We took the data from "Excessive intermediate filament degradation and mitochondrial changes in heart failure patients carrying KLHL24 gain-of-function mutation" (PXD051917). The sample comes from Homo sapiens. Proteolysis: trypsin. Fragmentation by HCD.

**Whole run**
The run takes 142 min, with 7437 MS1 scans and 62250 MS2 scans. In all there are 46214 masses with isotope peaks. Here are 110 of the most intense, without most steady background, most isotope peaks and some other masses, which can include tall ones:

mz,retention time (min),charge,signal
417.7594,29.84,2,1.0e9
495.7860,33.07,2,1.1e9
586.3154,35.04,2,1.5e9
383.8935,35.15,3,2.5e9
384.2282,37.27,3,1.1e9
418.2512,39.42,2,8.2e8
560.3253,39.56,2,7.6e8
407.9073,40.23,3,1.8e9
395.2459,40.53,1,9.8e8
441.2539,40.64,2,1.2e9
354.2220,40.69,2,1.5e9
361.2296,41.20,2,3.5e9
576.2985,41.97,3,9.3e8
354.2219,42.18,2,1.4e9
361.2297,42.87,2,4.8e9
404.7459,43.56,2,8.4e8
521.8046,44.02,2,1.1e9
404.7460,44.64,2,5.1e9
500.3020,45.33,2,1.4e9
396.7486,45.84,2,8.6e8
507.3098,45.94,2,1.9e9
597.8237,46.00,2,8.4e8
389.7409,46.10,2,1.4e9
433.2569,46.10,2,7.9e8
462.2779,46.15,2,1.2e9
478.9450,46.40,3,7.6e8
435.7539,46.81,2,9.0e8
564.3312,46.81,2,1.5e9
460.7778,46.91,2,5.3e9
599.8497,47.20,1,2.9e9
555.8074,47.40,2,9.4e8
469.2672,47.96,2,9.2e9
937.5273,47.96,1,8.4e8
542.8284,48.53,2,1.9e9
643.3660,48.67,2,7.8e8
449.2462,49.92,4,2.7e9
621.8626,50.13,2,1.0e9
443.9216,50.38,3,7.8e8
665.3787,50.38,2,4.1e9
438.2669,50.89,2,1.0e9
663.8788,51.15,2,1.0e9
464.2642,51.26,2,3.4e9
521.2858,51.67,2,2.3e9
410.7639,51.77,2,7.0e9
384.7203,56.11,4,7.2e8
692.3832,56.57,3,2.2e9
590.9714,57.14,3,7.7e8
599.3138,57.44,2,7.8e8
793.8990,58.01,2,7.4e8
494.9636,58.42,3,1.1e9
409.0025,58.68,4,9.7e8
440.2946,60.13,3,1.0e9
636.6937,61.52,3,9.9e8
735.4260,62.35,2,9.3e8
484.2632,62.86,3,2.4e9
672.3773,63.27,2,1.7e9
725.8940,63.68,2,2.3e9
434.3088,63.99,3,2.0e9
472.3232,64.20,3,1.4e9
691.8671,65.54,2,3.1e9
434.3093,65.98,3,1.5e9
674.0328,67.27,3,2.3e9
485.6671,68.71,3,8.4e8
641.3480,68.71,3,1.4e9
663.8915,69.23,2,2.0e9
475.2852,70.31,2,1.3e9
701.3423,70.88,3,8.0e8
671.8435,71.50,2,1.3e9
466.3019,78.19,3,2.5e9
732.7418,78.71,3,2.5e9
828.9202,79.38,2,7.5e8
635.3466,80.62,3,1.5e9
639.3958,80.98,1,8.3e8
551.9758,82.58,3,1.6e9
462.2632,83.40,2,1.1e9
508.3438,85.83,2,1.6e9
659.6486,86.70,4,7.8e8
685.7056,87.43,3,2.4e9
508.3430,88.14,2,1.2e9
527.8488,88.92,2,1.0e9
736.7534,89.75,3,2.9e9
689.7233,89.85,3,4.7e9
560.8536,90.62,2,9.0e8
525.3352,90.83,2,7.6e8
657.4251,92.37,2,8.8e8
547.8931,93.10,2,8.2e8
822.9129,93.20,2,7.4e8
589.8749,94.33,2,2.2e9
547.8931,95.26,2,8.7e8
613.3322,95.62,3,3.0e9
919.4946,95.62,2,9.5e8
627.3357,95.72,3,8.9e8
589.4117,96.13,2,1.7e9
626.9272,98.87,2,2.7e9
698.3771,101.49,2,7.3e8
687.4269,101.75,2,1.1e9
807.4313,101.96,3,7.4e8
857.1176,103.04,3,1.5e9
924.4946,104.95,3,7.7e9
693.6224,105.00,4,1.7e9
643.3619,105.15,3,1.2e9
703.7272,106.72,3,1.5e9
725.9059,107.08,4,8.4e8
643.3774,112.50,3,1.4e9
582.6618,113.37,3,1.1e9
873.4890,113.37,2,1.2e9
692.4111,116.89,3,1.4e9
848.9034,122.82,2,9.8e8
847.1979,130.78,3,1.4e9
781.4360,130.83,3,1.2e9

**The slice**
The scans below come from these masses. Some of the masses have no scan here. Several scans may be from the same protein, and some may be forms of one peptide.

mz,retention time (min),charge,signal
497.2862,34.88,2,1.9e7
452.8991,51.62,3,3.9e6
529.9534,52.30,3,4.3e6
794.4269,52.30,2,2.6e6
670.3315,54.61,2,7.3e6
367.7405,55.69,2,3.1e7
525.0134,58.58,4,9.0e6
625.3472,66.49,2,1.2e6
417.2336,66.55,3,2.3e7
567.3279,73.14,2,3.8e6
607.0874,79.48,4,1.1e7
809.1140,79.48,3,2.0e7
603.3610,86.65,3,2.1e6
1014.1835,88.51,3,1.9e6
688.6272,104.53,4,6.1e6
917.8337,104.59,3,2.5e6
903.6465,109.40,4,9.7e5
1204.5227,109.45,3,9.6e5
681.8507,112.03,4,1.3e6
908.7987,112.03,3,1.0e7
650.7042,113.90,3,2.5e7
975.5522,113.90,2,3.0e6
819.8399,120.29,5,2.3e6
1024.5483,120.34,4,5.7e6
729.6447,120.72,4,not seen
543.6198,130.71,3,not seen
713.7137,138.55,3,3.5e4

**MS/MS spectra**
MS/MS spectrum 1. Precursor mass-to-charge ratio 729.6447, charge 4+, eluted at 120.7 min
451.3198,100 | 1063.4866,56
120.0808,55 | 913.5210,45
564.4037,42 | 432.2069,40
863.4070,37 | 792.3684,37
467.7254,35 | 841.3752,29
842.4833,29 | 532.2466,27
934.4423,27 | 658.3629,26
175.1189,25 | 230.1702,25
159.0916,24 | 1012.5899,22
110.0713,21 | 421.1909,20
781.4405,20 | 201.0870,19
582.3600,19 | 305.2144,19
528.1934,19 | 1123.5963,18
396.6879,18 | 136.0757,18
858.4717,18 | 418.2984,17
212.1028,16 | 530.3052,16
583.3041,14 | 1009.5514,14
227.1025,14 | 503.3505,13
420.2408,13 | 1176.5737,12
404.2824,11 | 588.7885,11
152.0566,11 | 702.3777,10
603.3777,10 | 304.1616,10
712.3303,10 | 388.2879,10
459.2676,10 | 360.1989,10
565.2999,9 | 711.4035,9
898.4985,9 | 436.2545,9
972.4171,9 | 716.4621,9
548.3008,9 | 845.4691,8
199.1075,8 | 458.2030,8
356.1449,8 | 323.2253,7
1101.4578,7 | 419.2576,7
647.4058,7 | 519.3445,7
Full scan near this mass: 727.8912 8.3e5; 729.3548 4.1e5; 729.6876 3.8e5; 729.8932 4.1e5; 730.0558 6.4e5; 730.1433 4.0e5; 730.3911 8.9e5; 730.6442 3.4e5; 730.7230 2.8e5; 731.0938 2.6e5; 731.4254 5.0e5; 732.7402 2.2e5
Proposed peptide: [TMTpro]-VVYDLDNPNYTIPEEGDILK[TMTpro]
Certainty: 90%
From: Cytosolic carboxypeptidase 1 (AGTPBP1, Q9UPW5)
Peak identities: imm(Y) 136.0757, whole tag 305.2144, b1+ 404.2824, y1+ 451.3198, b2+ 503.3505, y2+ 564.4037, b4+ 781.4405, b6+ 1009.5514, b7+ 1123.5963
Apparently also in the isolation window: [TMTpro]-NEEDAAELVALAQAVNAR (3+), giving y1+ 175.1189, y3+ 360.1989, y4+ 459.2676, y5+ 530.3052, b2+ 548.3008, y6+ 658.3629, b4+ 792.3684, y8+ 842.4833, b5+ 863.4070, y9+ 913.5210, b6+ 934.4423, y10+ 1012.5899, b7+ 1063.4866, b8+ 1176.5737

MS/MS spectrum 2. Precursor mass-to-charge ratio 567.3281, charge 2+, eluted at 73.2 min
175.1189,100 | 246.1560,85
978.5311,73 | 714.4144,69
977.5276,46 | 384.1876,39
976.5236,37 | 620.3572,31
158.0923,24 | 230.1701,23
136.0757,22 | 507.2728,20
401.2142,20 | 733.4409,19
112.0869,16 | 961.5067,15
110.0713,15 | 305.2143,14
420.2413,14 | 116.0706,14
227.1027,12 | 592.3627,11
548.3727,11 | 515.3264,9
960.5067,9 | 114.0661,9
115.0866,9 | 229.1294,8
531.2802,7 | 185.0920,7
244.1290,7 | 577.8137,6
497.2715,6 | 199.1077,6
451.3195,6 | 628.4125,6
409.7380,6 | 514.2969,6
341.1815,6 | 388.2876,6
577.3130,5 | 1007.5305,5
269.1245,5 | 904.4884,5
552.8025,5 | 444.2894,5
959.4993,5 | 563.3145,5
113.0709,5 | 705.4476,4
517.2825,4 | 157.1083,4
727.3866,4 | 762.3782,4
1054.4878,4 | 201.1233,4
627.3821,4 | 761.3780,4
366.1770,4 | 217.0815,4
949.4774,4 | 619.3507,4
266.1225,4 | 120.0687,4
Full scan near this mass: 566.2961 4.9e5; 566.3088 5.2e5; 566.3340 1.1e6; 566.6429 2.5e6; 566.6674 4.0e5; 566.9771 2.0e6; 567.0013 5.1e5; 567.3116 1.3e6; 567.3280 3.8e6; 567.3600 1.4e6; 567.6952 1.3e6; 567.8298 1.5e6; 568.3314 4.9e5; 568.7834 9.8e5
Proposed peptide: [TMTpro]-DSILPER
Certainty: 98%
From: CBP80/20-dependent translation initiation factor (CTIF, O43310)
Peak identities: imm(R-NH3) 112.0869, y1-H2O+ 157.1083, y1-NH3+ 158.0923, y1+ 175.1189, whole tag 305.2143, y3-NH3+ 384.1876, y3+ 401.2142, b1+ 420.2413, y4-NH3+ 497.2715, b2+ 507.2728, y4+ 514.2969, a3+ 592.3627, b3+ 620.3572, y5+ 627.3821, a4+ 705.4476, y6+ 714.4144, b4+ 733.4409

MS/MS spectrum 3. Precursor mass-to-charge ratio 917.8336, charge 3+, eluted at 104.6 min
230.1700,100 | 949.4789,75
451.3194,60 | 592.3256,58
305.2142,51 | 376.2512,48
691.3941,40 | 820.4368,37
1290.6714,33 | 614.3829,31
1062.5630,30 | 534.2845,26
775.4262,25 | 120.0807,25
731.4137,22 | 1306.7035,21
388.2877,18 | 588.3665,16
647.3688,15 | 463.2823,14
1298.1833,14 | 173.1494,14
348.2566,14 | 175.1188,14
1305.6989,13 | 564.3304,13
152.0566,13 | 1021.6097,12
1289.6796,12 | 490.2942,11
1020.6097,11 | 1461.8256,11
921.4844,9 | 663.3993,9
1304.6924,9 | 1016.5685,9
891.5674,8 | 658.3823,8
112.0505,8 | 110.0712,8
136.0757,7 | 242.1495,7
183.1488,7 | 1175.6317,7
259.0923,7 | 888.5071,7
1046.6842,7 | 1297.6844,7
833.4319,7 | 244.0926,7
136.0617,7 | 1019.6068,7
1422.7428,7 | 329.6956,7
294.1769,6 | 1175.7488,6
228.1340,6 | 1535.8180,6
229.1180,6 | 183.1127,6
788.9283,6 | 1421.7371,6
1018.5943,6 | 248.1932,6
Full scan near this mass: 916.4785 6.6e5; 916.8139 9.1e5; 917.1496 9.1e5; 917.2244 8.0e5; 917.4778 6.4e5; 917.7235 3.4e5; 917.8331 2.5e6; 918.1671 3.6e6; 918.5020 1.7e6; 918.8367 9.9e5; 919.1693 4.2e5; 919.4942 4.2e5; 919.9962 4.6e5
Proposed peptide: [TMTpro]-ASEVEEILDGNDEK[TMTpro]YK[TMTpro]
Certainty: 99%
From: SWI/SNF-related matrix-associated actin-dependent regulator of chromatin subfamily B member 1 (SMARCB1, Q12824)
Peak identities: imm(Y) 136.0757, int. EV 229.1180, int. EE 259.0923, whole tag 305.2142, a1+ 348.2566, b1+ 376.2512, y1+ 451.3194, b2+ 463.2823, a3+ 564.3304, y4++ 588.3665, b3+ 592.3256, y2+ 614.3829, a4+ 663.3993, b4+ 691.3941, y7++ 731.4137, y8++ 788.9283, b5+ 820.4368, a6+ 921.4844, b6+ 949.4789, y3+ 1046.6842, b7+ 1062.5630, b9+ 1290.6714, y7+ 1461.8256

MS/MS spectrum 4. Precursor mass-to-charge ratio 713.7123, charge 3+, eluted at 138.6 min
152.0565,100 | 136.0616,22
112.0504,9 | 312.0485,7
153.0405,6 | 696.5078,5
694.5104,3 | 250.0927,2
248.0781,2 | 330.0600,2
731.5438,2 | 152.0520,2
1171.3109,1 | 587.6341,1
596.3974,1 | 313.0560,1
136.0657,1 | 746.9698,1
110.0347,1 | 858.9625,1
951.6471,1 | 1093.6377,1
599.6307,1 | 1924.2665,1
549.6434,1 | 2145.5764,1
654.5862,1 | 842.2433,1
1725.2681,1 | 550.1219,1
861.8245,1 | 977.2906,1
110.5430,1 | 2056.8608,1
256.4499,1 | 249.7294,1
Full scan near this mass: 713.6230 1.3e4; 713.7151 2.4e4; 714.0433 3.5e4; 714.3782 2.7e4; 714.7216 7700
Proposed peptide: unknown

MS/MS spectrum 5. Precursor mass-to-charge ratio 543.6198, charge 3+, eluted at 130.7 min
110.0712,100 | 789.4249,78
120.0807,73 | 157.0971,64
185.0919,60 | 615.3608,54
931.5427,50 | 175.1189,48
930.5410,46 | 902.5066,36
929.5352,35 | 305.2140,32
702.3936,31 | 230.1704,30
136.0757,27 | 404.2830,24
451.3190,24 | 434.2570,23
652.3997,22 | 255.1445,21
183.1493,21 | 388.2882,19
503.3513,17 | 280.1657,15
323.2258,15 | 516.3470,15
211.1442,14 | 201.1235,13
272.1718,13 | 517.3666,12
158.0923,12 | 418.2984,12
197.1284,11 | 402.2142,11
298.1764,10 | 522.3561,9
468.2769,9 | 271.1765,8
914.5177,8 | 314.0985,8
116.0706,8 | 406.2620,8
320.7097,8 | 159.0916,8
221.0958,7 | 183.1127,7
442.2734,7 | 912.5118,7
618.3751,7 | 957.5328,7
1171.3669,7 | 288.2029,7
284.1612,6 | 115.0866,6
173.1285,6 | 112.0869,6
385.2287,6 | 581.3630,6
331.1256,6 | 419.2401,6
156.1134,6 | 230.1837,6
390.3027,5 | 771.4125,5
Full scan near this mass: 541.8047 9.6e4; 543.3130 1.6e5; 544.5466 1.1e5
Proposed peptide: none found

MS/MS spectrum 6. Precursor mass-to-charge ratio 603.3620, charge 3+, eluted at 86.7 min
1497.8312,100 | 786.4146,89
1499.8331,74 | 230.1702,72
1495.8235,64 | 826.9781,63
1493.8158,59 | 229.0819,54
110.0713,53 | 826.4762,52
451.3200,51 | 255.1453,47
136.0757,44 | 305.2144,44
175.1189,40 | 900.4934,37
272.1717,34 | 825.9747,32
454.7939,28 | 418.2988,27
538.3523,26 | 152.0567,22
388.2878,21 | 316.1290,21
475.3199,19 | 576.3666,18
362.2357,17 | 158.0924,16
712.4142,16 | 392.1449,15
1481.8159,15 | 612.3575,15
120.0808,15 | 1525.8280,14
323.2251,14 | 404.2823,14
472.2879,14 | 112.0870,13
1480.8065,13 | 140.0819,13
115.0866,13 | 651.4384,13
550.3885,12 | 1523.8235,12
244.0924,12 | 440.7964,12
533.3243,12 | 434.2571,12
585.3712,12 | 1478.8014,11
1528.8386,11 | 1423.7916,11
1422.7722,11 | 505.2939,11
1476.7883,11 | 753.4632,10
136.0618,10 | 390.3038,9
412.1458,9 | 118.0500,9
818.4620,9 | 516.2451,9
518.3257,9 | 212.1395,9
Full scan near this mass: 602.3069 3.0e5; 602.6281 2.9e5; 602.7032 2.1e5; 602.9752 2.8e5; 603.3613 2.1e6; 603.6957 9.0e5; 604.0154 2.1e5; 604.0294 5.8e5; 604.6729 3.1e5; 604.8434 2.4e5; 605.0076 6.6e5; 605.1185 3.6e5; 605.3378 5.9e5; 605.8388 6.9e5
Proposed peptide: [TMTpro]-GNK[TMTpro]PW[Dioxidation]ISLPR
Certainty: 90%
From: Small ribosomal subunit protein eS4, X isoform (RPS4X, P62701) (or a close relative)
Peak identities: imm(R-NH3) 112.0870, y1-NH3+ 158.0924, y1+ 175.1189, y2-NH3+ 255.1453, y2+ 272.1717, whole tag 305.2144, b1+ 362.2357, b3++ 454.7939, y4+ 472.2879, int. PW[Dioxidation]IS 516.2451, y5+ 585.3712, b5++ 612.3575, b7++ 712.4142, y6-NH3+ 786.4146, y7+ 900.4934

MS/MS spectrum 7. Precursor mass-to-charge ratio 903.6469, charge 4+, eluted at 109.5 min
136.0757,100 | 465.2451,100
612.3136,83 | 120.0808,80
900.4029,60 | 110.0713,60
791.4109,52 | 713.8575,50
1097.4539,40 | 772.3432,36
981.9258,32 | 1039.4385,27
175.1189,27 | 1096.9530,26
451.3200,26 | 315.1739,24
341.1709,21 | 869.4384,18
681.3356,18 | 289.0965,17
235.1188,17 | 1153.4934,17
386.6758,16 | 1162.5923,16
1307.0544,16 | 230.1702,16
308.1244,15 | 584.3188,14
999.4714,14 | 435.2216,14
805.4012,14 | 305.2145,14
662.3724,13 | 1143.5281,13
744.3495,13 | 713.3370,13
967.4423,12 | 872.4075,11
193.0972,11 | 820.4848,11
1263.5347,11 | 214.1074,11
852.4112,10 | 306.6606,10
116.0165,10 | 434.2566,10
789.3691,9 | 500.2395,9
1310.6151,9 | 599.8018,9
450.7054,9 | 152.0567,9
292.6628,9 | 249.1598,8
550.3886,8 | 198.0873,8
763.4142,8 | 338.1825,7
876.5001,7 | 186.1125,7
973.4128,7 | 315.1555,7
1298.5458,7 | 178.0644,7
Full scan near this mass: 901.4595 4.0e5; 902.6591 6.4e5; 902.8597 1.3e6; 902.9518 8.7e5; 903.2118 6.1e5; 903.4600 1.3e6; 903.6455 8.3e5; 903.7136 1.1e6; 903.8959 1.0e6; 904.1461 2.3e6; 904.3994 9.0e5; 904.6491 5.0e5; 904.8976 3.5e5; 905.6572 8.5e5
Proposed peptide: [TMTpro]-C[Carbamidomethyl]FC[Carbamidomethyl]QVSGYLDDC[Carbamidomethyl]TC[Carbamidomethyl]DVETIDRFNNYR
Certainty: 99%
From: ERO1-like protein alpha (ERO1A, Q96HE7)
Peak identities: imm(F) 120.0808, imm(Y) 136.0757, y1+ 175.1189, int. C[Carbamidomethyl]Q 289.0965, whole tag 305.2145, int. SGY 308.1244, y2+ 338.1825, y6++ 435.2216, b1+ 465.2451, a2+ 584.3188, y9++ 599.8018, b2+ 612.3136, y5+ 713.3370, y11++ 713.8575, a3+ 744.3495, b3+ 772.3432, y6-NH3+ 852.4112, y6+ 869.4384, a4+ 872.4075, b4+ 900.4029, y7-NH3+ 967.4423, y15-NH3++ 973.4128, y15++ 981.9258, b5+ 999.4714, y16++ 1039.4385, y17++ 1096.9530, y17++ iso1 1097.4539, b7+ 1143.5281, y18++ 1153.4934, y20++ 1263.5347, y21-NH3++ 1298.5458, y21++ 1307.0544, y10-NH3+ 1310.6151

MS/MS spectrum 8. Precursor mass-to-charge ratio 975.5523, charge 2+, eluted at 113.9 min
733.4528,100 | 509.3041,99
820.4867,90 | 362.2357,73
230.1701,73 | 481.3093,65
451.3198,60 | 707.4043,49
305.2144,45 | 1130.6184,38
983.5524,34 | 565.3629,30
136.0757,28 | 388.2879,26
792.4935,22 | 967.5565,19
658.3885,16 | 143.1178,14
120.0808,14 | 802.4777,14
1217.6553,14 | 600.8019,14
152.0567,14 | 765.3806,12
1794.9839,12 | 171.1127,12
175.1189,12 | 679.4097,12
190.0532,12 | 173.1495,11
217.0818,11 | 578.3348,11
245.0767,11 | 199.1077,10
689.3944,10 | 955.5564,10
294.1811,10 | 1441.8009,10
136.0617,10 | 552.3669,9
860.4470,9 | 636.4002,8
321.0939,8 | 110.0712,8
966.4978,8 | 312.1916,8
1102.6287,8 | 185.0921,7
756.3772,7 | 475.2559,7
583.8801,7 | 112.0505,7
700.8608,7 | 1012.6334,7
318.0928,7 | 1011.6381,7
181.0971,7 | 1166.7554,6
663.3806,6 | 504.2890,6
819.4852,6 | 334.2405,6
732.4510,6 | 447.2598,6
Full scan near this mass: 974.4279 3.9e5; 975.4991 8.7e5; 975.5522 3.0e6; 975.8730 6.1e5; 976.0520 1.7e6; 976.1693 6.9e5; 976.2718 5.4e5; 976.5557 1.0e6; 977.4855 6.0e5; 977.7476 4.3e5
Proposed peptide: [TMTpro]-GFPTIYFSPANK[TMTpro]
Certainty: 99%
From: Protein disulfide-isomerase A3 (PDIA3, P30101)
Peak identities: imm(F) 120.0808, imm(Y) 136.0757, int. PT-CO 171.1127, int. PT-H2O 181.0971, int. SP 185.0921, int. PT 199.1077, int. PTI-H2O 294.1811, whole tag 305.2144, int. PTI 312.1916, a1+ 334.2405, b1+ 362.2357, y1+ 451.3198, int. PTIY 475.2559, a2+ 481.3093, b2+ 509.3041, y2+ 565.3629, y3+ 636.4002, a4+ 679.4097, b4-H2O+ 689.3944, b4+ 707.4043, y4+ 733.4528, a5+ 792.4935, b5-H2O+ 802.4777, b5+ 820.4867, a6+ 955.5564, y6+ 967.5565, b6+ 983.5524, a7+ 1102.6287, b7+ 1130.6184, b8+ 1217.6553, y10+ 1441.8009

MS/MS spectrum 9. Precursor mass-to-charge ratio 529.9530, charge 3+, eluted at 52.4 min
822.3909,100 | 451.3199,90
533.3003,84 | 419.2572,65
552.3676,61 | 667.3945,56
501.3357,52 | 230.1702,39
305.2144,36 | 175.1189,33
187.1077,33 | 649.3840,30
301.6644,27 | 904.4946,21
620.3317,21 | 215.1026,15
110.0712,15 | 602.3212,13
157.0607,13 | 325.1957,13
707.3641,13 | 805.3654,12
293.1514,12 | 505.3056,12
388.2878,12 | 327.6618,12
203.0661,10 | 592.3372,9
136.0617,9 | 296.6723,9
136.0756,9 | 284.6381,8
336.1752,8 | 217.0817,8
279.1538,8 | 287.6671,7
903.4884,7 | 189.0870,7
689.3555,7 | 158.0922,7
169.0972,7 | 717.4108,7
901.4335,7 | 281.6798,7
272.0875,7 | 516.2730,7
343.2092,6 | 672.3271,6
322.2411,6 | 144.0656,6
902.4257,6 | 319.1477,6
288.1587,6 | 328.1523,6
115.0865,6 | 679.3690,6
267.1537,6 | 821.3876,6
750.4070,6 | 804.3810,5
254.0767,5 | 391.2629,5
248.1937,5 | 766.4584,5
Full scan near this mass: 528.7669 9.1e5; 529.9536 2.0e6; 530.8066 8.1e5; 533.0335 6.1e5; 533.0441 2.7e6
Proposed peptide: [TMTpro]-NNSSDVDTK[TMTpro]
Certainty: 99%
From: CBP80/20-dependent translation initiation factor (CTIF, O43310)
Peak identities: int. DV-CO 187.1077, int. DT-CO 189.0870, int. SD 203.0661, int. DV 215.1026, int. DT 217.0817, whole tag 305.2144, y3-H2O++ 325.1957, a1+ 391.2629, b1+ 419.2572, y1+ 451.3199, a2+ 505.3056, b2-NH3+ 516.2730, b2+ 533.3003, y2+ 552.3676, a3+ 592.3372, b3-H2O+ 602.3212, b3+ 620.3317, y3-H2O+ 649.3840, y3+ 667.3945, a4+ 679.3690, b4-H2O+ 689.3555, b4+ 707.3641, y4+ 766.4584, b5-H2O+ 804.3810, b5-NH3+ 805.3654, b5+ 822.3909

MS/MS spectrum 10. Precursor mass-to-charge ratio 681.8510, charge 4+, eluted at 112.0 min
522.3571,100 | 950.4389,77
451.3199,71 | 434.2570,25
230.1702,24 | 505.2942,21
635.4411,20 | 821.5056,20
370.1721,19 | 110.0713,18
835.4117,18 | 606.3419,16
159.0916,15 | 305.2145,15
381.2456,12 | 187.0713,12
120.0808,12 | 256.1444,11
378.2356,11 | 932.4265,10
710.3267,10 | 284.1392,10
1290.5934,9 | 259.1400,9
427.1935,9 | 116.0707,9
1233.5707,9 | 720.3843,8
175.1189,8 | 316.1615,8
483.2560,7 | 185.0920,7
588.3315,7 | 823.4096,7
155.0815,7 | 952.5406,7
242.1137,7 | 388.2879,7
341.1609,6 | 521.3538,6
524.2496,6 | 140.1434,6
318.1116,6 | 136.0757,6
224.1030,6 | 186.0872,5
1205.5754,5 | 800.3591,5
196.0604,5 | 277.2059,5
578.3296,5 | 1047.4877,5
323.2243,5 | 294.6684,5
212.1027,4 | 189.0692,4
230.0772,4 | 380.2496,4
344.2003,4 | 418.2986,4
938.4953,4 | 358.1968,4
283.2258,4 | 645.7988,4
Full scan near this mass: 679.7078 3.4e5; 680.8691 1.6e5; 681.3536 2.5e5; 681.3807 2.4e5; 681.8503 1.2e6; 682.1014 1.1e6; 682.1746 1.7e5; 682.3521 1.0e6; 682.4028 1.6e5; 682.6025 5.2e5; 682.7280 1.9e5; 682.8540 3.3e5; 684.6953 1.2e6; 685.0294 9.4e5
Proposed peptide: [TMTpro]-EATNDDPWGPSGQLMGEIAK[TMTpro]
Certainty: 99%
From: Clathrin interactor 1 (CLINT1, Q14677)
Peak identities: int. GP 155.0815, imm(W) 159.0916, int. PS 185.0920, int. GQ 186.0872, int. GE 187.0713, int. MG 189.0692, int. GPS-H2O 224.1030, int. ND 230.0772, int. GPS 242.1137, int. PW-CO 256.1444, int. PW 284.1392, whole tag 305.2145, int. MGE 318.1116, int. PWG 341.1609, int. PSGQ 370.1721, b1+ 434.2570, y1+ 451.3199, int. PSGQL 483.2560, b2+ 505.2942, y2+ 522.3571, b3-H2O+ 588.3315, b3+ 606.3419, y3+ 635.4411, b4+ 720.3843, y5+ 821.5056, b5+ 835.4117, b6-H2O+ 932.4265, b6+ 950.4389, y6+ 952.5406, b7+ 1047.4877, a8+ 1205.5754, b8+ 1233.5707, b9+ 1290.5934

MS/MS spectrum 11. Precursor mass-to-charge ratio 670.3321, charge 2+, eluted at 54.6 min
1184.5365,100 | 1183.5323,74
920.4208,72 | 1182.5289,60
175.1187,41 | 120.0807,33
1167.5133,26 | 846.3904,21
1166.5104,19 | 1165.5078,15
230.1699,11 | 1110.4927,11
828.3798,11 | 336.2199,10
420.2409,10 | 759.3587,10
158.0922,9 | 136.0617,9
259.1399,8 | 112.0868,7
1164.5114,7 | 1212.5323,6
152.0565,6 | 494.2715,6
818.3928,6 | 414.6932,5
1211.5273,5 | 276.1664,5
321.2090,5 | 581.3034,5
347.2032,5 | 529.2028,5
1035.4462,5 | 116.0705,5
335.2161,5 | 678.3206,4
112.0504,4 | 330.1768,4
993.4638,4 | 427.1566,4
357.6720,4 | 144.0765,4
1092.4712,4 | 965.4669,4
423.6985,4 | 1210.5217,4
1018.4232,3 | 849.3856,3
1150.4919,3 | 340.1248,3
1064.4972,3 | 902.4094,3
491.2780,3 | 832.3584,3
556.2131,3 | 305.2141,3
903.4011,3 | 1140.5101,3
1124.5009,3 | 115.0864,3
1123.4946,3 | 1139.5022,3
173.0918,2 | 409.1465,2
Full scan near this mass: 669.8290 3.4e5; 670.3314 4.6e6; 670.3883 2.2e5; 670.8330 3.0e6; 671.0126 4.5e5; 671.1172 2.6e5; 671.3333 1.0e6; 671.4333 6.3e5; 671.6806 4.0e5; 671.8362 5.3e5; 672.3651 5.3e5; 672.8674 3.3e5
Proposed peptide: [TMTpro]-DANGN[Ammonia-loss]SFATR
Certainty: 50%
Next best: [TMTpro]-DAN[Ammonia-loss]GNSFATR - 25%
The site of the modification is ambiguous.
From: Small ribosomal subunit protein eS4, X isoform (RPS4X, P62701) (or a close relative), if the peptide is right
Peak identities for the first candidate: imm(R-NH3) 112.0868, imm(F) 120.0807, y1-NH3+ 158.0922, y1+ 175.1187, y2-NH3+ 259.1399, y2+ 276.1664, whole tag 305.2141, y3-NH3+ 330.1768, int. ANGN[Ammonia-loss] 340.1248, y3+ 347.2032, b1+ 420.2409, b2+ 491.2780, y4+ 494.2715, y5+ 581.3034, y6+ 678.3206, b5+ 759.3587, a6+ 818.3928, b6-H2O+ 828.3798, y8-NH3+ 832.3584, b6+ 846.3904, y8+ 849.3856, y9-H2O+ 902.4094, y9-NH3+ 903.4011, y9+ 920.4208, a7+ 965.4669, b7+ 993.4638, b8+ 1064.4972

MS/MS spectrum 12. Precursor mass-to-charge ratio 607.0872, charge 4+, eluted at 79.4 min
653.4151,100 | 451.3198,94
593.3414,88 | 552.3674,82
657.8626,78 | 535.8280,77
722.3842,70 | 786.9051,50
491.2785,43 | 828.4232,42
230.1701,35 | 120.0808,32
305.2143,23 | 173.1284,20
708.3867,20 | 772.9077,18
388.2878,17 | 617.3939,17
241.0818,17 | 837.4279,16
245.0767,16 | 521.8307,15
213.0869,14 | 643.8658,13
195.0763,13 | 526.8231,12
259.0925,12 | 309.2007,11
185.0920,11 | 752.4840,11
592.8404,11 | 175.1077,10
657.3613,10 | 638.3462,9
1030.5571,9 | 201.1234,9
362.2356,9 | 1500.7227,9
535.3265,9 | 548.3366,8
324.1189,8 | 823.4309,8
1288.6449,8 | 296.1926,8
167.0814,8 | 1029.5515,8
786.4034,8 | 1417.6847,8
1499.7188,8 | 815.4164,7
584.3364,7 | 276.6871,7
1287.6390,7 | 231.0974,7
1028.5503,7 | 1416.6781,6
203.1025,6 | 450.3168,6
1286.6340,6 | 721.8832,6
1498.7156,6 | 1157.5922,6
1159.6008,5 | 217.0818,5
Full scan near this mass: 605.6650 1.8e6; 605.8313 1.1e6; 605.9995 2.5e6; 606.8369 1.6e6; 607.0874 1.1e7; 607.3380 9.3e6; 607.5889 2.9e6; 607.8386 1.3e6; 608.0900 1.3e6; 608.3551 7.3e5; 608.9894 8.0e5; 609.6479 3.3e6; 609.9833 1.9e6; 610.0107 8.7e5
Proposed peptide: [TMTpro]-GEFK[TMTpro]DEEETVTTK[TMTpro]
Certainty: 99%
From: Clathrin interactor 1 (CLINT1, Q14677)
Peak identities: imm(F) 120.0808, int. TV-CO 173.1284, int. TT-CO 175.1077, int. TT-H2O 185.0920, int. TV 201.1234, int. TT 203.1025, int. ET-H2O 213.0869, int. DE-CO 217.0818, int. ET 231.0974, int. EE-H2O 241.0818, int. DE 245.0767, int. EE 259.0925, y2++ 276.6871, whole tag 305.2143, b1+ 362.2356, y1+ 451.3198, b2+ 491.2785, b4-H2O++ 526.8231, b4++ 535.8280, int. K[TMTpro]D 548.3366, y2+ 552.3674, b5-H2O++ 584.3364, b5++ 593.3414, b3+ 638.3462, y3+ 653.4151, b6++ 657.8626, b7++ 722.3842, y4+ 752.4840, b8++ 786.9051, b9-H2O++ 828.4232, b9++ 837.4279

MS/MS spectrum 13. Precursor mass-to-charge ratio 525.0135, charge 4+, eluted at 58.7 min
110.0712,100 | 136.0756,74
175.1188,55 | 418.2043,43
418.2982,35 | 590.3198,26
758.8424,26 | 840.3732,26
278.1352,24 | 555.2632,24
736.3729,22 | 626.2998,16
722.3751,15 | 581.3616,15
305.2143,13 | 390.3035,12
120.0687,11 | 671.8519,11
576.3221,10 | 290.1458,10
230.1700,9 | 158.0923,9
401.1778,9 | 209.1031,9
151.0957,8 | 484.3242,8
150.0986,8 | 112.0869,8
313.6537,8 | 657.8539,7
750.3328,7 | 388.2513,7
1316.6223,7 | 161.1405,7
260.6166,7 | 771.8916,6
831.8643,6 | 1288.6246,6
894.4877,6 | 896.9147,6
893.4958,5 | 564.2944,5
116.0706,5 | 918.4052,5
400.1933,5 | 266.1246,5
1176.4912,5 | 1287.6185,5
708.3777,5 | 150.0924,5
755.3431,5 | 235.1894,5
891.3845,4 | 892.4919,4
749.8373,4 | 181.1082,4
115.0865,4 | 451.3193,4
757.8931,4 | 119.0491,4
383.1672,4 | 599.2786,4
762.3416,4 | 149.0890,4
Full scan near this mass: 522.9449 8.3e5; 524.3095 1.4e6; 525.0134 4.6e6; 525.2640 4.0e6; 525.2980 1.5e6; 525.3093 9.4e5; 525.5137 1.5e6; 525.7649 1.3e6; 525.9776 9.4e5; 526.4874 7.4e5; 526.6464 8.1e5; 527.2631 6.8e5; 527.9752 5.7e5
Proposed peptide: [TMTpro]-IYPSREEYEAHQDR
Certainty: 99%
From: E3 ubiquitin-protein ligase RING1 (RING1, Q06587)
Peak identities: imm(H) 110.0712, imm(R-NH3) 112.0869, imm(Y) 136.0756, y1-NH3+ 158.0923, y1+ 175.1188, int. AH-CO 181.1082, int. AH 209.1031, int. HQ 266.1246, y4++ 278.1352, y2+ 290.1458, whole tag 305.2143, y5++ 313.6537, a1+ 390.3035, y3-H2O+ 400.1933, y3-NH3+ 401.1778, y3+ 418.2043, b1+ 418.2982, y4+ 555.2632, b2+ 581.3616, b7++ 590.3198, int. PSREE 599.2786, y5+ 626.2998, b8++ 671.8519, b9++ 736.3729, y12-H2O++ 749.8373, y12-NH3++ 750.3328, y6+ 755.3431, y12++ 758.8424, int. PSREEY 762.3416, b10++ 771.8916, y13-NH3++ 831.8643, y13++ 840.3732, y7+ 918.4052, y9+ 1176.4912

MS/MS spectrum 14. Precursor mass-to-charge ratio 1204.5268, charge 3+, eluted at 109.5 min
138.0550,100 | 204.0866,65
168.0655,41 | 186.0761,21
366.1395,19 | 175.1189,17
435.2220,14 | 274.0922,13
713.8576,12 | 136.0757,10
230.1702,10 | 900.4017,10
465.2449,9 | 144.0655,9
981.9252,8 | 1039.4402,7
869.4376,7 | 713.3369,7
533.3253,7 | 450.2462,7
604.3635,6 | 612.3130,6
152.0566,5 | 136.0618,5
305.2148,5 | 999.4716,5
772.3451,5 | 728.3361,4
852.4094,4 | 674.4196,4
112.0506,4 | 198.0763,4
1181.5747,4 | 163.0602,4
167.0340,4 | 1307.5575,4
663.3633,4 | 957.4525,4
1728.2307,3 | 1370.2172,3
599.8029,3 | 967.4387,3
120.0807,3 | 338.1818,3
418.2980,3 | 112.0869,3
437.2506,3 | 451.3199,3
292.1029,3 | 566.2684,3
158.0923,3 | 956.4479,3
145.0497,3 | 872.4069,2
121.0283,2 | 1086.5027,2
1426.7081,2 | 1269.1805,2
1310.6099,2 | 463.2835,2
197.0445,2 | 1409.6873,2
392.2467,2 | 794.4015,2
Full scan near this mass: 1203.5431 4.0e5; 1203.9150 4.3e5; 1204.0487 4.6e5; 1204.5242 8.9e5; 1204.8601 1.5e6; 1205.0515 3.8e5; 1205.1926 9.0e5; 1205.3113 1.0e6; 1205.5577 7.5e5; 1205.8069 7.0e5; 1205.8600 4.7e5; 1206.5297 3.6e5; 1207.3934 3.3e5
Same neutral mass as scan 7, in a different charge state and at about the same time. The peaks in common include that scan's y2+, y5+, y6+, y6++, y9++, y11++, y15++ and y16++.
Proposed peptide: [TMTpro]-C[Carbamidomethyl]FC[Carbamidomethyl]QVSGYLDDC[Carbamidomethyl]TC[Carbamidomethyl]DVETIDRFNNYR
Certainty: 99%
From: ERO1-like protein alpha (ERO1A, Q96HE7)
Peak identities: imm(R-NH3) 112.0869, imm(F) 120.0807, imm(Y) 136.0757, y1-NH3+ 158.0923, y1+ 175.1189, whole tag 305.2148, y2+ 338.1818, y6++ 435.2220, a1+ 437.2506, b1+ 465.2449, y4+ 566.2684, y9++ 599.8029, b2+ 612.3130, y5+ 713.3369, y11++ 713.8576, b3+ 772.3451, y6-NH3+ 852.4094, y6+ 869.4376, a4+ 872.4069, b4+ 900.4017, y7-NH3+ 967.4387, y15++ 981.9252, b5+ 999.4716, y16++ 1039.4402, b6+ 1086.5027, y9-NH3+ 1181.5747, y10-NH3+ 1310.6099, y11-NH3+ 1409.6873, y11+ 1426.7081
Apparently also in the isolation window: [TMTpro]-SAAEMYGSSFDLDYDFQR (2+), giving y3+ 450.2462, b2+ 463.2835, b4+ 663.3633, y5+ 728.3361, b5+ 794.4015, y7+ 956.4479

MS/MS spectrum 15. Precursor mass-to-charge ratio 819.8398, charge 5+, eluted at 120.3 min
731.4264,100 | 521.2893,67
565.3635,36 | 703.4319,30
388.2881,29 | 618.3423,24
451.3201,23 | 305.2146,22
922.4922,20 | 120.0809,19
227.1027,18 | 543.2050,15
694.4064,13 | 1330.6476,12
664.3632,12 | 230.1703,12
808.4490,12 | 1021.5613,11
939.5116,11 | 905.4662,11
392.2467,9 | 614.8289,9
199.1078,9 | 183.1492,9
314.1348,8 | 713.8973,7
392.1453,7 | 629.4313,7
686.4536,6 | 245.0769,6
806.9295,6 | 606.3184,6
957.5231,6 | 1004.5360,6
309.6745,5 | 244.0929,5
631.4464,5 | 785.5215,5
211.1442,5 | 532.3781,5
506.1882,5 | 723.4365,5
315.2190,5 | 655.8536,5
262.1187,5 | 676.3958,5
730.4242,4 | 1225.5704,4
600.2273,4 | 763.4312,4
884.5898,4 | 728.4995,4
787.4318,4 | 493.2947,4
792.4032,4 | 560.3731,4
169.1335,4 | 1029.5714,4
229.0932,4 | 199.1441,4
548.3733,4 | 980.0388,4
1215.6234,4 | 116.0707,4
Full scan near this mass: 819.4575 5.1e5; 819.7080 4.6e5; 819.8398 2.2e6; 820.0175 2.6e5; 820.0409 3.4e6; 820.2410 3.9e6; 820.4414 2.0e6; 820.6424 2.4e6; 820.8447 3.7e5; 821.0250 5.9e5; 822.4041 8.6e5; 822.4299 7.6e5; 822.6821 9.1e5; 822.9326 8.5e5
Proposed peptide: [TMTpro]-SEPIPESNDGPVK[TMTpro]VVVAENFDEIVNNENK[TMTpro]
Certainty: 99%
From: Protein disulfide-isomerase A3 (PDIA3, P30101)
Peak identities: imm(F) 120.0809, int. PI-CO 183.1492, int. EP-CO 199.1078, int. VV 199.1441, int. PI 211.1442, int. EP 227.1027, int. NN 229.0932, int. EN 244.0929, int. DE 245.0769, int. NF 262.1187, whole tag 305.2146, int. PES 314.1348, int. FDE 392.1453, b1+ 392.2467, y1+ 451.3201, a2+ 493.2947, int. ENFD 506.1882, b2+ 521.2893, int. VK[TMTpro] 532.3781, int. PESND 543.2050, y2+ 565.3635, int. PESNDG 600.2273, b3+ 618.3423, int. PVK[TMTpro] 629.4313, int. VK[TMTpro]V 631.4464, y3-H2O+ 676.3958, int. GPVK[TMTpro] 686.4536, y3+ 694.4064, a4+ 703.4319, int. PVK[TMTpro]V 728.4995, b4+ 731.4264, y4+ 808.4490, y5-NH3+ 905.4662, y5+ 922.4922, b6-H2O+ 939.5116, b6+ 957.5231, b13++ 980.0388, y6-NH3+ 1004.5360, y6+ 1021.5613, b14++ 1029.5714, b10+ 1330.6476

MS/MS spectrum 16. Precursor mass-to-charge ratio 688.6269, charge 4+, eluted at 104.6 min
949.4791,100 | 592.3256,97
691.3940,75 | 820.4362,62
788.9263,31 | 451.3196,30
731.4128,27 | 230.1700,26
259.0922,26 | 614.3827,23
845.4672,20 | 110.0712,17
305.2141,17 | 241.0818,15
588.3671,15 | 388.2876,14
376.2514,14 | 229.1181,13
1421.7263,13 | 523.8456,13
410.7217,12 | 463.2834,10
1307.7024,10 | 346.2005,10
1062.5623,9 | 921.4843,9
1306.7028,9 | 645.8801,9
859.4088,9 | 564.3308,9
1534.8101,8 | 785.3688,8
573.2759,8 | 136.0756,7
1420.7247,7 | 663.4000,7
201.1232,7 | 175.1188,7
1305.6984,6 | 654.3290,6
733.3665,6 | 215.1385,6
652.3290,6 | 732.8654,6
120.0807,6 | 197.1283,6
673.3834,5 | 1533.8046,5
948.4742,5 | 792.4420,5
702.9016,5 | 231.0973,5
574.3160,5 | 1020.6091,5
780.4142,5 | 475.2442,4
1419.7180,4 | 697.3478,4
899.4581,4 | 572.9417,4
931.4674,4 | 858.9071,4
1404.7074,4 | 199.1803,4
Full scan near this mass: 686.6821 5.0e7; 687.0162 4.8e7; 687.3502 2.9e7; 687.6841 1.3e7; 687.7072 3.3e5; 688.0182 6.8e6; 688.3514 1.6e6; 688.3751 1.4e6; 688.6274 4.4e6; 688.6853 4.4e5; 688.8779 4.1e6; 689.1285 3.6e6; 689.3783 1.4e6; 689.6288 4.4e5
The same neutral mass as scan 3, at another charge and at about the same time. The peaks in common include that scan's b5+, b6+, b7+, y1+, y2+, y4++, y7++ and y8++.
Proposed peptide: [TMTpro]-ASEVEEILDGNDEK[TMTpro]YK[TMTpro]
Certainty: 99%
From: SWI/SNF-related matrix-associated actin-dependent regulator of chromatin subfamily B member 1 (SMARCB1, Q12824)
Peak identities: imm(Y) 136.0756, int. EV-CO 201.1232, int. EV 229.1181, int. EE-CO 231.0973, int. EE-H2O 241.0818, int. EE 259.0922, whole tag 305.2141, b1+ 376.2514, y1+ 451.3196, b2+ 463.2834, y3++ 523.8456, a3+ 564.3308, b3-H2O+ 574.3160, y4++ 588.3671, b3+ 592.3256, y2+ 614.3827, y5++ 645.8801, a4+ 663.4000, b4-H2O+ 673.3834, b4+ 691.3940, y6++ 702.9016, y7++ 731.4128, y8-NH3++ 780.4142, y8++ 788.9263, a5+ 792.4420, b5+ 820.4362, y9++ 845.4672, a6+ 921.4843, b6-H2O+ 931.4674, b6+ 949.4791, b7+ 1062.5623

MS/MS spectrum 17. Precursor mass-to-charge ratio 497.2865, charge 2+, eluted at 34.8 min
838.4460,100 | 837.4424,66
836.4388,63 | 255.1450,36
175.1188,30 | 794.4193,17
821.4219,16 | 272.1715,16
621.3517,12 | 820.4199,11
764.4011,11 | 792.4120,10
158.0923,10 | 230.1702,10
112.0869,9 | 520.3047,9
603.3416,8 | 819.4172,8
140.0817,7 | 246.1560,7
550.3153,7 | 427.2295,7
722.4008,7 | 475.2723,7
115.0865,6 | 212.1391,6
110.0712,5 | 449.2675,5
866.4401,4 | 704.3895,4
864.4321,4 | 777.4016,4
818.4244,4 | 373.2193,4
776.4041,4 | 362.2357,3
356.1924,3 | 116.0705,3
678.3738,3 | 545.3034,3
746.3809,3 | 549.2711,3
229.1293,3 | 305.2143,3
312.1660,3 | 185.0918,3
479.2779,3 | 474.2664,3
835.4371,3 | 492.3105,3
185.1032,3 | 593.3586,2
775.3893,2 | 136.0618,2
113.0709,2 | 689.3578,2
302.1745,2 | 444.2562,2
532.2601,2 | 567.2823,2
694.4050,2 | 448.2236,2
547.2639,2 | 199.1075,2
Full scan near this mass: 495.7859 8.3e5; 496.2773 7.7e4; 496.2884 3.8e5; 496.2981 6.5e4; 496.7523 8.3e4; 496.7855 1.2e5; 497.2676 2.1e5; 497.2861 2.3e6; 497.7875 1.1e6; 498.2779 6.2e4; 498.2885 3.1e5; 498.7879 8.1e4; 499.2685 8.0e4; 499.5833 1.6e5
Proposed peptide: [TMTpro]-GSATTPR
Certainty: 99%
From: Transcriptional repressor p66-alpha (GATAD2A, Q86YP4)
Peak identities: imm(R-NH3) 112.0869, y1-NH3+ 158.0923, y1+ 175.1188, y2-NH3+ 255.1450, y2+ 272.1715, whole tag 305.2143, y3-NH3+ 356.1924, b1+ 362.2357, y3+ 373.2193, b2+ 449.2675, y4+ 474.2664, a3+ 492.3105, b3+ 520.3047, y5+ 545.3034, a4+ 593.3586, b4-H2O+ 603.3416, b4+ 621.3517, a5+ 694.4050, b5-H2O+ 704.3895, b5+ 722.4008

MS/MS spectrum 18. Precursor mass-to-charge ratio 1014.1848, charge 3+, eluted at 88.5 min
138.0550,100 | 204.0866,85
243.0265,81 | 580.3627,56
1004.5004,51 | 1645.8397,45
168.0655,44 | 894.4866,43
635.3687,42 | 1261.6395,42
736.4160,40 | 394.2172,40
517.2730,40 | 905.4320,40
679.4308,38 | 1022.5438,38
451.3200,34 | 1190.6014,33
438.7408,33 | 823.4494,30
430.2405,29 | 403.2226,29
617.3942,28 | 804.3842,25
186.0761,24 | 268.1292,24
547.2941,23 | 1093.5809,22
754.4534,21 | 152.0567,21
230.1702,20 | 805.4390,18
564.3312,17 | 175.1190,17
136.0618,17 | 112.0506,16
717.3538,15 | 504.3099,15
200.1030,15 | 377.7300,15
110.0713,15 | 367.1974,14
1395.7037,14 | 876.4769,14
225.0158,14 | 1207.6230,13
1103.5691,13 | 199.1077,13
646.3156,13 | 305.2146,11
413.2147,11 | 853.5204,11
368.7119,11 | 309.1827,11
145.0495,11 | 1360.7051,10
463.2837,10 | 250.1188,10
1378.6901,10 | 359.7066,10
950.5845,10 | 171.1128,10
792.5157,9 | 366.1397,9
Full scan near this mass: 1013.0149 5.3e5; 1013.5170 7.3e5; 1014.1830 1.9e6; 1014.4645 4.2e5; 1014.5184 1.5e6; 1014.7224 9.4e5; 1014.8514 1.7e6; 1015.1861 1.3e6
Proposed peptide: [TMTpro]-GTTATSAQANSTPTSVASVVTSAESPASR
Certainty: 99%
From: Transcriptional repressor p66-alpha (GATAD2A, Q86YP4)
Peak identities: int. VA 171.1128, y1+ 175.1190, int. TP 199.1077, int. AQ 200.1030, whole tag 305.2146, y4-NH3+ 413.2147, y4+ 430.2405, b2+ 463.2837, y5+ 517.2730, b3+ 564.3312, b4+ 635.3687, y6+ 646.3156, y7+ 717.3538, b5+ 736.4160, y8+ 804.3842, b6-H2O+ 805.4390, b6+ 823.4494, b7-H2O+ 876.4769, b7+ 894.4866, y9+ 905.4320, y10+ 1004.5004, b8+ 1022.5438, b9+ 1093.5809, y11+ 1103.5691, y12+ 1190.6014, b10+ 1207.6230, y13+ 1261.6395, y14+ 1360.7051, b12+ 1395.7037, y17+ 1645.8397

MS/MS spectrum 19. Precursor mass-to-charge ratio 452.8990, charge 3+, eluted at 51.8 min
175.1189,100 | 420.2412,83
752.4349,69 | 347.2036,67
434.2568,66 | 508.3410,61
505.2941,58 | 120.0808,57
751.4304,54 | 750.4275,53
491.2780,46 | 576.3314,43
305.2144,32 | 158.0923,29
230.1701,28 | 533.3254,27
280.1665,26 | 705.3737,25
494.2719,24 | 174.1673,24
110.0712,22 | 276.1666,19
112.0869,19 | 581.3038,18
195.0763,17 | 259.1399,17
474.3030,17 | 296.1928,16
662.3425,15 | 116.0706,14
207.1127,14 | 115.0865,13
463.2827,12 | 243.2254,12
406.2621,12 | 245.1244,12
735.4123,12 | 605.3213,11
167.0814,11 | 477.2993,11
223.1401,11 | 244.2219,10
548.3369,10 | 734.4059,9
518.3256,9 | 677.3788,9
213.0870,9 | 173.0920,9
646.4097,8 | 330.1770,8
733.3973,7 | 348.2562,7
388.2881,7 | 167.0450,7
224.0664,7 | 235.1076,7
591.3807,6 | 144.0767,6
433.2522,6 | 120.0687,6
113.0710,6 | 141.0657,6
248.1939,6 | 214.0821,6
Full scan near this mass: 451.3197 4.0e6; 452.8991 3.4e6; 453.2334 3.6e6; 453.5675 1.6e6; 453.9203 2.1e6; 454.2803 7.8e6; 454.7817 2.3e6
Proposed peptide: [TMTpro]-DANGNSFATR
Certainty: 99%
From: Small ribosomal subunit protein eS4, X isoform (RPS4X, P62701) (or a close relative)
Peak identities: imm(R-NH3) 112.0869, imm(F) 120.0808, y1-NH3+ 158.0923, y1+ 175.1189, y2-NH3+ 259.1399, y2+ 276.1666, whole tag 305.2144, y3-NH3+ 330.1770, y3+ 347.2036, b1+ 420.2412, a2+ 463.2827, b2+ 491.2780, y4+ 494.2719, y5+ 581.3038, b3+ 605.3213, b4+ 662.3425

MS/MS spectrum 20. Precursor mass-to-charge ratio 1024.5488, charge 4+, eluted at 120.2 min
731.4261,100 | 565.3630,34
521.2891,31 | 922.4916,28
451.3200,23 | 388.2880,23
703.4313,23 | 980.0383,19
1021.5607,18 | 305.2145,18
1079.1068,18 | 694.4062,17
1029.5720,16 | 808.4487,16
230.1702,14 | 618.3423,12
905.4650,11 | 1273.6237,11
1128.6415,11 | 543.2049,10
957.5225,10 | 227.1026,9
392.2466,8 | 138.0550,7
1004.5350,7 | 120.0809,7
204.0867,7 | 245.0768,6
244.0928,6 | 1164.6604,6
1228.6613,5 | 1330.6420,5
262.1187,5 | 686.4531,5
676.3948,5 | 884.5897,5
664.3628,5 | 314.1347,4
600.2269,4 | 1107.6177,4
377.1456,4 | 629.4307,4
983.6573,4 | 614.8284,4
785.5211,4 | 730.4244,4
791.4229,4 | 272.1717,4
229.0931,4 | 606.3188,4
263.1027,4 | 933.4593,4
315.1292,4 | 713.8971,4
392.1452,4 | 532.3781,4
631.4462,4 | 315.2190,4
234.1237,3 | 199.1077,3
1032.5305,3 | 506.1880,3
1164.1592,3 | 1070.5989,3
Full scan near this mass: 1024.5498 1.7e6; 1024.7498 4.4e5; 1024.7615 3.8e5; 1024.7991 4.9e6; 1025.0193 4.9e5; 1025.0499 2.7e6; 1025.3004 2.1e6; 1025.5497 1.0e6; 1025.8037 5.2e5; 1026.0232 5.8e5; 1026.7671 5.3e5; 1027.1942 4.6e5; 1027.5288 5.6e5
Same neutral mass as scan 15, at another charge and at about the same time. The peaks in common include that scan's b13++, b14++, y1+, y2+, y3+, y4+, y5+ and y6+.
Proposed peptide: [TMTpro]-SEPIPESNDGPVK[TMTpro]VVVAENFDEIVNNENK[TMTpro]
Certainty: 99%
From: Protein disulfide-isomerase A3 (PDIA3, P30101)
Peak identities: imm(F) 120.0809, int. EP-CO 199.1077, int. EP 227.1026, int. NN 229.0931, int. NF-CO 234.1237, int. EN 244.0928, int. DE 245.0768, int. NF 262.1187, int. FD 263.1027, whole tag 305.2145, int. PES 314.1347, int. AEN 315.1292, int. NFD 377.1456, int. FDE 392.1452, b1+ 392.2466, y1+ 451.3200, int. ENFD 506.1880, b2+ 521.2891, int. VK[TMTpro] 532.3781, int. PESND 543.2049, y2+ 565.3630, int. PESNDG 600.2269, b3+ 618.3423, int. PVK[TMTpro] 629.4307, int. VK[TMTpro]V 631.4462, y3-H2O+ 676.3948, int. GPVK[TMTpro] 686.4531, y3+ 694.4062, a4+ 703.4313, b4+ 731.4261, y4-NH3+ 791.4229, y4+ 808.4487, y5-NH3+ 905.4650, y5+ 922.4916, b6+ 957.5225, b13++ 980.0383, y6-NH3+ 1004.5350, y6+ 1021.5607, b14++ 1029.5720, b15-NH3++ 1070.5989, b15++ 1079.1068, b16++ 1128.6415, b17++ 1164.1592, b17++ iso1 1164.6604, b9+ 1273.6237, b10+ 1330.6420

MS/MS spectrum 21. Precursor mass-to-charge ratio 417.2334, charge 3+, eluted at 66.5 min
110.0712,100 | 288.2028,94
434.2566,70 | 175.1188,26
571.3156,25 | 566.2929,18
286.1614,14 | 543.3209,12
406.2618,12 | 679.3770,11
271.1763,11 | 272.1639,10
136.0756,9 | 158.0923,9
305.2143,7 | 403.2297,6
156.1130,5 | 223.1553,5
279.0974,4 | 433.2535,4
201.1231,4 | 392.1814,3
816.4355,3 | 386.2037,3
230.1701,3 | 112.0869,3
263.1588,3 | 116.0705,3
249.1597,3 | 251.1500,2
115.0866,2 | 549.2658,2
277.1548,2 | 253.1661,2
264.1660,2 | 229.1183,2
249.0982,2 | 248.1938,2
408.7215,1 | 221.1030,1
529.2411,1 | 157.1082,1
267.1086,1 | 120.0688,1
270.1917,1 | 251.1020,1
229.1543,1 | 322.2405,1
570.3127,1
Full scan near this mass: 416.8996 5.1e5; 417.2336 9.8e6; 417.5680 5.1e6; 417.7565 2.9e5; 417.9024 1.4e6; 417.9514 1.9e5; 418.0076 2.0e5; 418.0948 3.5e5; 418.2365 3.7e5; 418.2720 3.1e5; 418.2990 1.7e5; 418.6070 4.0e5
Proposed peptide: [TMTpro]-EHIYDLR
Certainty: 99%
From: Clathrin interactor 1 (CLINT1, Q14677)
Peak identities: imm(H) 110.0712, imm(R-NH3) 112.0869, imm(Y) 136.0756, y1-H2O+ 157.1082, y1-NH3+ 158.0923, y1+ 175.1188, int. DL-CO 201.1231, int. HI-CO 223.1553, int. DL 229.1183, int. YD-CO 251.1020, int. HI 251.1500, y2-H2O+ 270.1917, y2-NH3+ 271.1763, b2-H2O++ 277.1548, int. YD 279.0974, b2++ 286.1614, y2+ 288.2028, whole tag 305.2143, y3-NH3+ 386.2037, int. IYD 392.1814, y3+ 403.2297, a1+ 406.2618, y6++ 408.7215, b1+ 434.2566, int. HIYD 529.2411, a2+ 543.3209, y4-NH3+ 549.2658, y4+ 566.2929, b2+ 571.3156, y5+ 679.3770, y6+ 816.4355

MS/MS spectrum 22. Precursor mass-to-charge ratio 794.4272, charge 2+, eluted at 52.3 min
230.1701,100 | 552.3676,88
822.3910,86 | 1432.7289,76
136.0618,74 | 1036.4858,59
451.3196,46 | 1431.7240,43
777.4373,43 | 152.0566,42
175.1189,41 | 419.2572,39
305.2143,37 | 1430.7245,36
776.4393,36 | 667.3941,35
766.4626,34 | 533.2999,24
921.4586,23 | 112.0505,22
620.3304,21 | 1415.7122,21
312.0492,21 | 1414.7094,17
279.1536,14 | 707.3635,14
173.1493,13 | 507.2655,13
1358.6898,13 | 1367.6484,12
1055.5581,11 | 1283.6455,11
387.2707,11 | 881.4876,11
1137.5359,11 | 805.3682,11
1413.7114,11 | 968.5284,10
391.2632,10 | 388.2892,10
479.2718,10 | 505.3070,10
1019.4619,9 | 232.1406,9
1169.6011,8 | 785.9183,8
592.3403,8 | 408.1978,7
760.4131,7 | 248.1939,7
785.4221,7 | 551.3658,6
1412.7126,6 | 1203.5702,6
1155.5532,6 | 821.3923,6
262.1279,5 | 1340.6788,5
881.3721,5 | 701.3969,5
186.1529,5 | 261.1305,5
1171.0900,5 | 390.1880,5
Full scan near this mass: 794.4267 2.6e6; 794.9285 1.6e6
The same neutral mass as scan 9, at another charge and at about the same time. Shared peaks include that scan's b2+, b3+, b4+, b5+, y1+, y2+, y3+ and y4+.
Proposed peptide: [TMTpro]-NNSSDVDTK[TMTpro]
Certainty: 99%
From: CBP80/20-dependent translation initiation factor (CTIF, O43310)
Peak identities: whole tag 305.2143, a1+ 391.2632, b1+ 419.2572, y1+ 451.3196, a2+ 505.3070, b2+ 533.2999, y2+ 552.3676, a3+ 592.3403, b3+ 620.3304, y3+ 667.3941, b4+ 707.3635, y4+ 766.4626, precursor-H2O++ 785.4221, precursor-NH3++ 785.9183, b5-NH3+ 805.3682, b5+ 822.3910, y5+ 881.4876, b6+ 921.4586, y6+ 968.5284, b7-NH3+ 1019.4619, b7+ 1036.4858, y7+ 1055.5581, b8+ 1137.5359, y8+ 1169.6011

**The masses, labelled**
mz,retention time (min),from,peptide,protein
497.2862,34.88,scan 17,[TMTpro]-GSATTPR,GATAD2A
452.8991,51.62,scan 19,[TMTpro]-DANGNSFATR,RPS4X (or a close relative)
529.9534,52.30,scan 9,[TMTpro]-NNSSDVDTK[TMTpro],CTIF
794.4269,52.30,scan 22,[TMTpro]-NNSSDVDTK[TMTpro],CTIF
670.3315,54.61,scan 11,[TMTpro]-DANGN[Ammonia-loss]SFATR (only a guess),"RPS4X (or a close relative), if the peptide is right"
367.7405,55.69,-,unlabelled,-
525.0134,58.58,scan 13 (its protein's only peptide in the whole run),[TMTpro]-IYPSREEYEAHQDR,RING1 (rests on one peptide)
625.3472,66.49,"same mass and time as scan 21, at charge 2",[TMTpro]-EHIYDLR,CLINT1
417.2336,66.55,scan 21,[TMTpro]-EHIYDLR,CLINT1
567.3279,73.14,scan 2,[TMTpro]-DSILPER,CTIF
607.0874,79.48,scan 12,[TMTpro]-GEFK[TMTpro]DEEETVTTK[TMTpro],CLINT1
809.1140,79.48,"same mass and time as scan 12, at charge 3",[TMTpro]-GEFK[TMTpro]DEEETVTTK[TMTpro],CLINT1
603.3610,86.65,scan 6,[TMTpro]-GNK[TMTpro]PW[Dioxidation]ISLPR,RPS4X (or a close relative)
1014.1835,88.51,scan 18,[TMTpro]-GTTATSAQANSTPTSVASVVTSAESPASR,GATAD2A
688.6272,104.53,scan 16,[TMTpro]-ASEVEEILDGNDEK[TMTpro]YK[TMTpro],SMARCB1
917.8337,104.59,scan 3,[TMTpro]-ASEVEEILDGNDEK[TMTpro]YK[TMTpro],SMARCB1
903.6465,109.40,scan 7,[TMTpro]-C[Carbamidomethyl]FC[Carbamidomethyl]QVSGYLDDC[Carbamidomethyl]TC[Carbamidomethyl]DVETIDRFNNYR,ERO1A
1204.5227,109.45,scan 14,[TMTpro]-C[Carbamidomethyl]FC[Carbamidomethyl]QVSGYLDDC[Carbamidomethyl]TC[Carbamidomethyl]DVETIDRFNNYR,ERO1A
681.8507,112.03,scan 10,[TMTpro]-EATNDDPWGPSGQLMGEIAK[TMTpro],CLINT1
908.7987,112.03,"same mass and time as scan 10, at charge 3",[TMTpro]-EATNDDPWGPSGQLMGEIAK[TMTpro],CLINT1
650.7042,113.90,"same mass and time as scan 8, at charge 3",[TMTpro]-GFPTIYFSPANK[TMTpro],PDIA3
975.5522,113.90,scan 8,[TMTpro]-GFPTIYFSPANK[TMTpro],PDIA3
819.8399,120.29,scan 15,[TMTpro]-SEPIPESNDGPVK[TMTpro]VVVAENFDEIVNNENK[TMTpro],PDIA3
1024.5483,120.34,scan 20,[TMTpro]-SEPIPESNDGPVK[TMTpro]VVVAENFDEIVNNENK[TMTpro],PDIA3
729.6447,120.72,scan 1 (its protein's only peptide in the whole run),[TMTpro]-VVYDLDNPNYTIPEEGDILK[TMTpro],AGTPBP1 (rests on one peptide)
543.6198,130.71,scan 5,unlabelled,-
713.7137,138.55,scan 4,unlabelled,-

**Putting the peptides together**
- Scans 2, 9 and 22: 2 peptides of CBP80/20-dependent translation initiation factor (CTIF, O43310). These scans cover residues 327-333 and 384-392 of its 598 residues.
- Scans 6 and 19: 2 peptides of Small ribosomal subunit protein eS4, X isoform (RPS4X, P62701). These scans cover residues 212-221 and 231-240 of its 263 residues. Each could also come from a close relative. Scan 11 may belong here too.
- Scans 8, 15 and 20: 2 peptides of Protein disulfide-isomerase A3 (PDIA3, P30101). These scans cover residues 367-395 and 449-460 of its 505 residues.
- Scans 10, 12 and 21: 3 peptides of Clathrin interactor 1 (CLINT1, Q14677). These scans cover residues 30-49, 103-109 and 248-260 of its 625 residues.
- Scans 17 and 18: 2 peptides of Transcriptional repressor p66-alpha (GATAD2A, Q86YP4). These scans cover residues 316-344 and 533-539 of its 633 residues.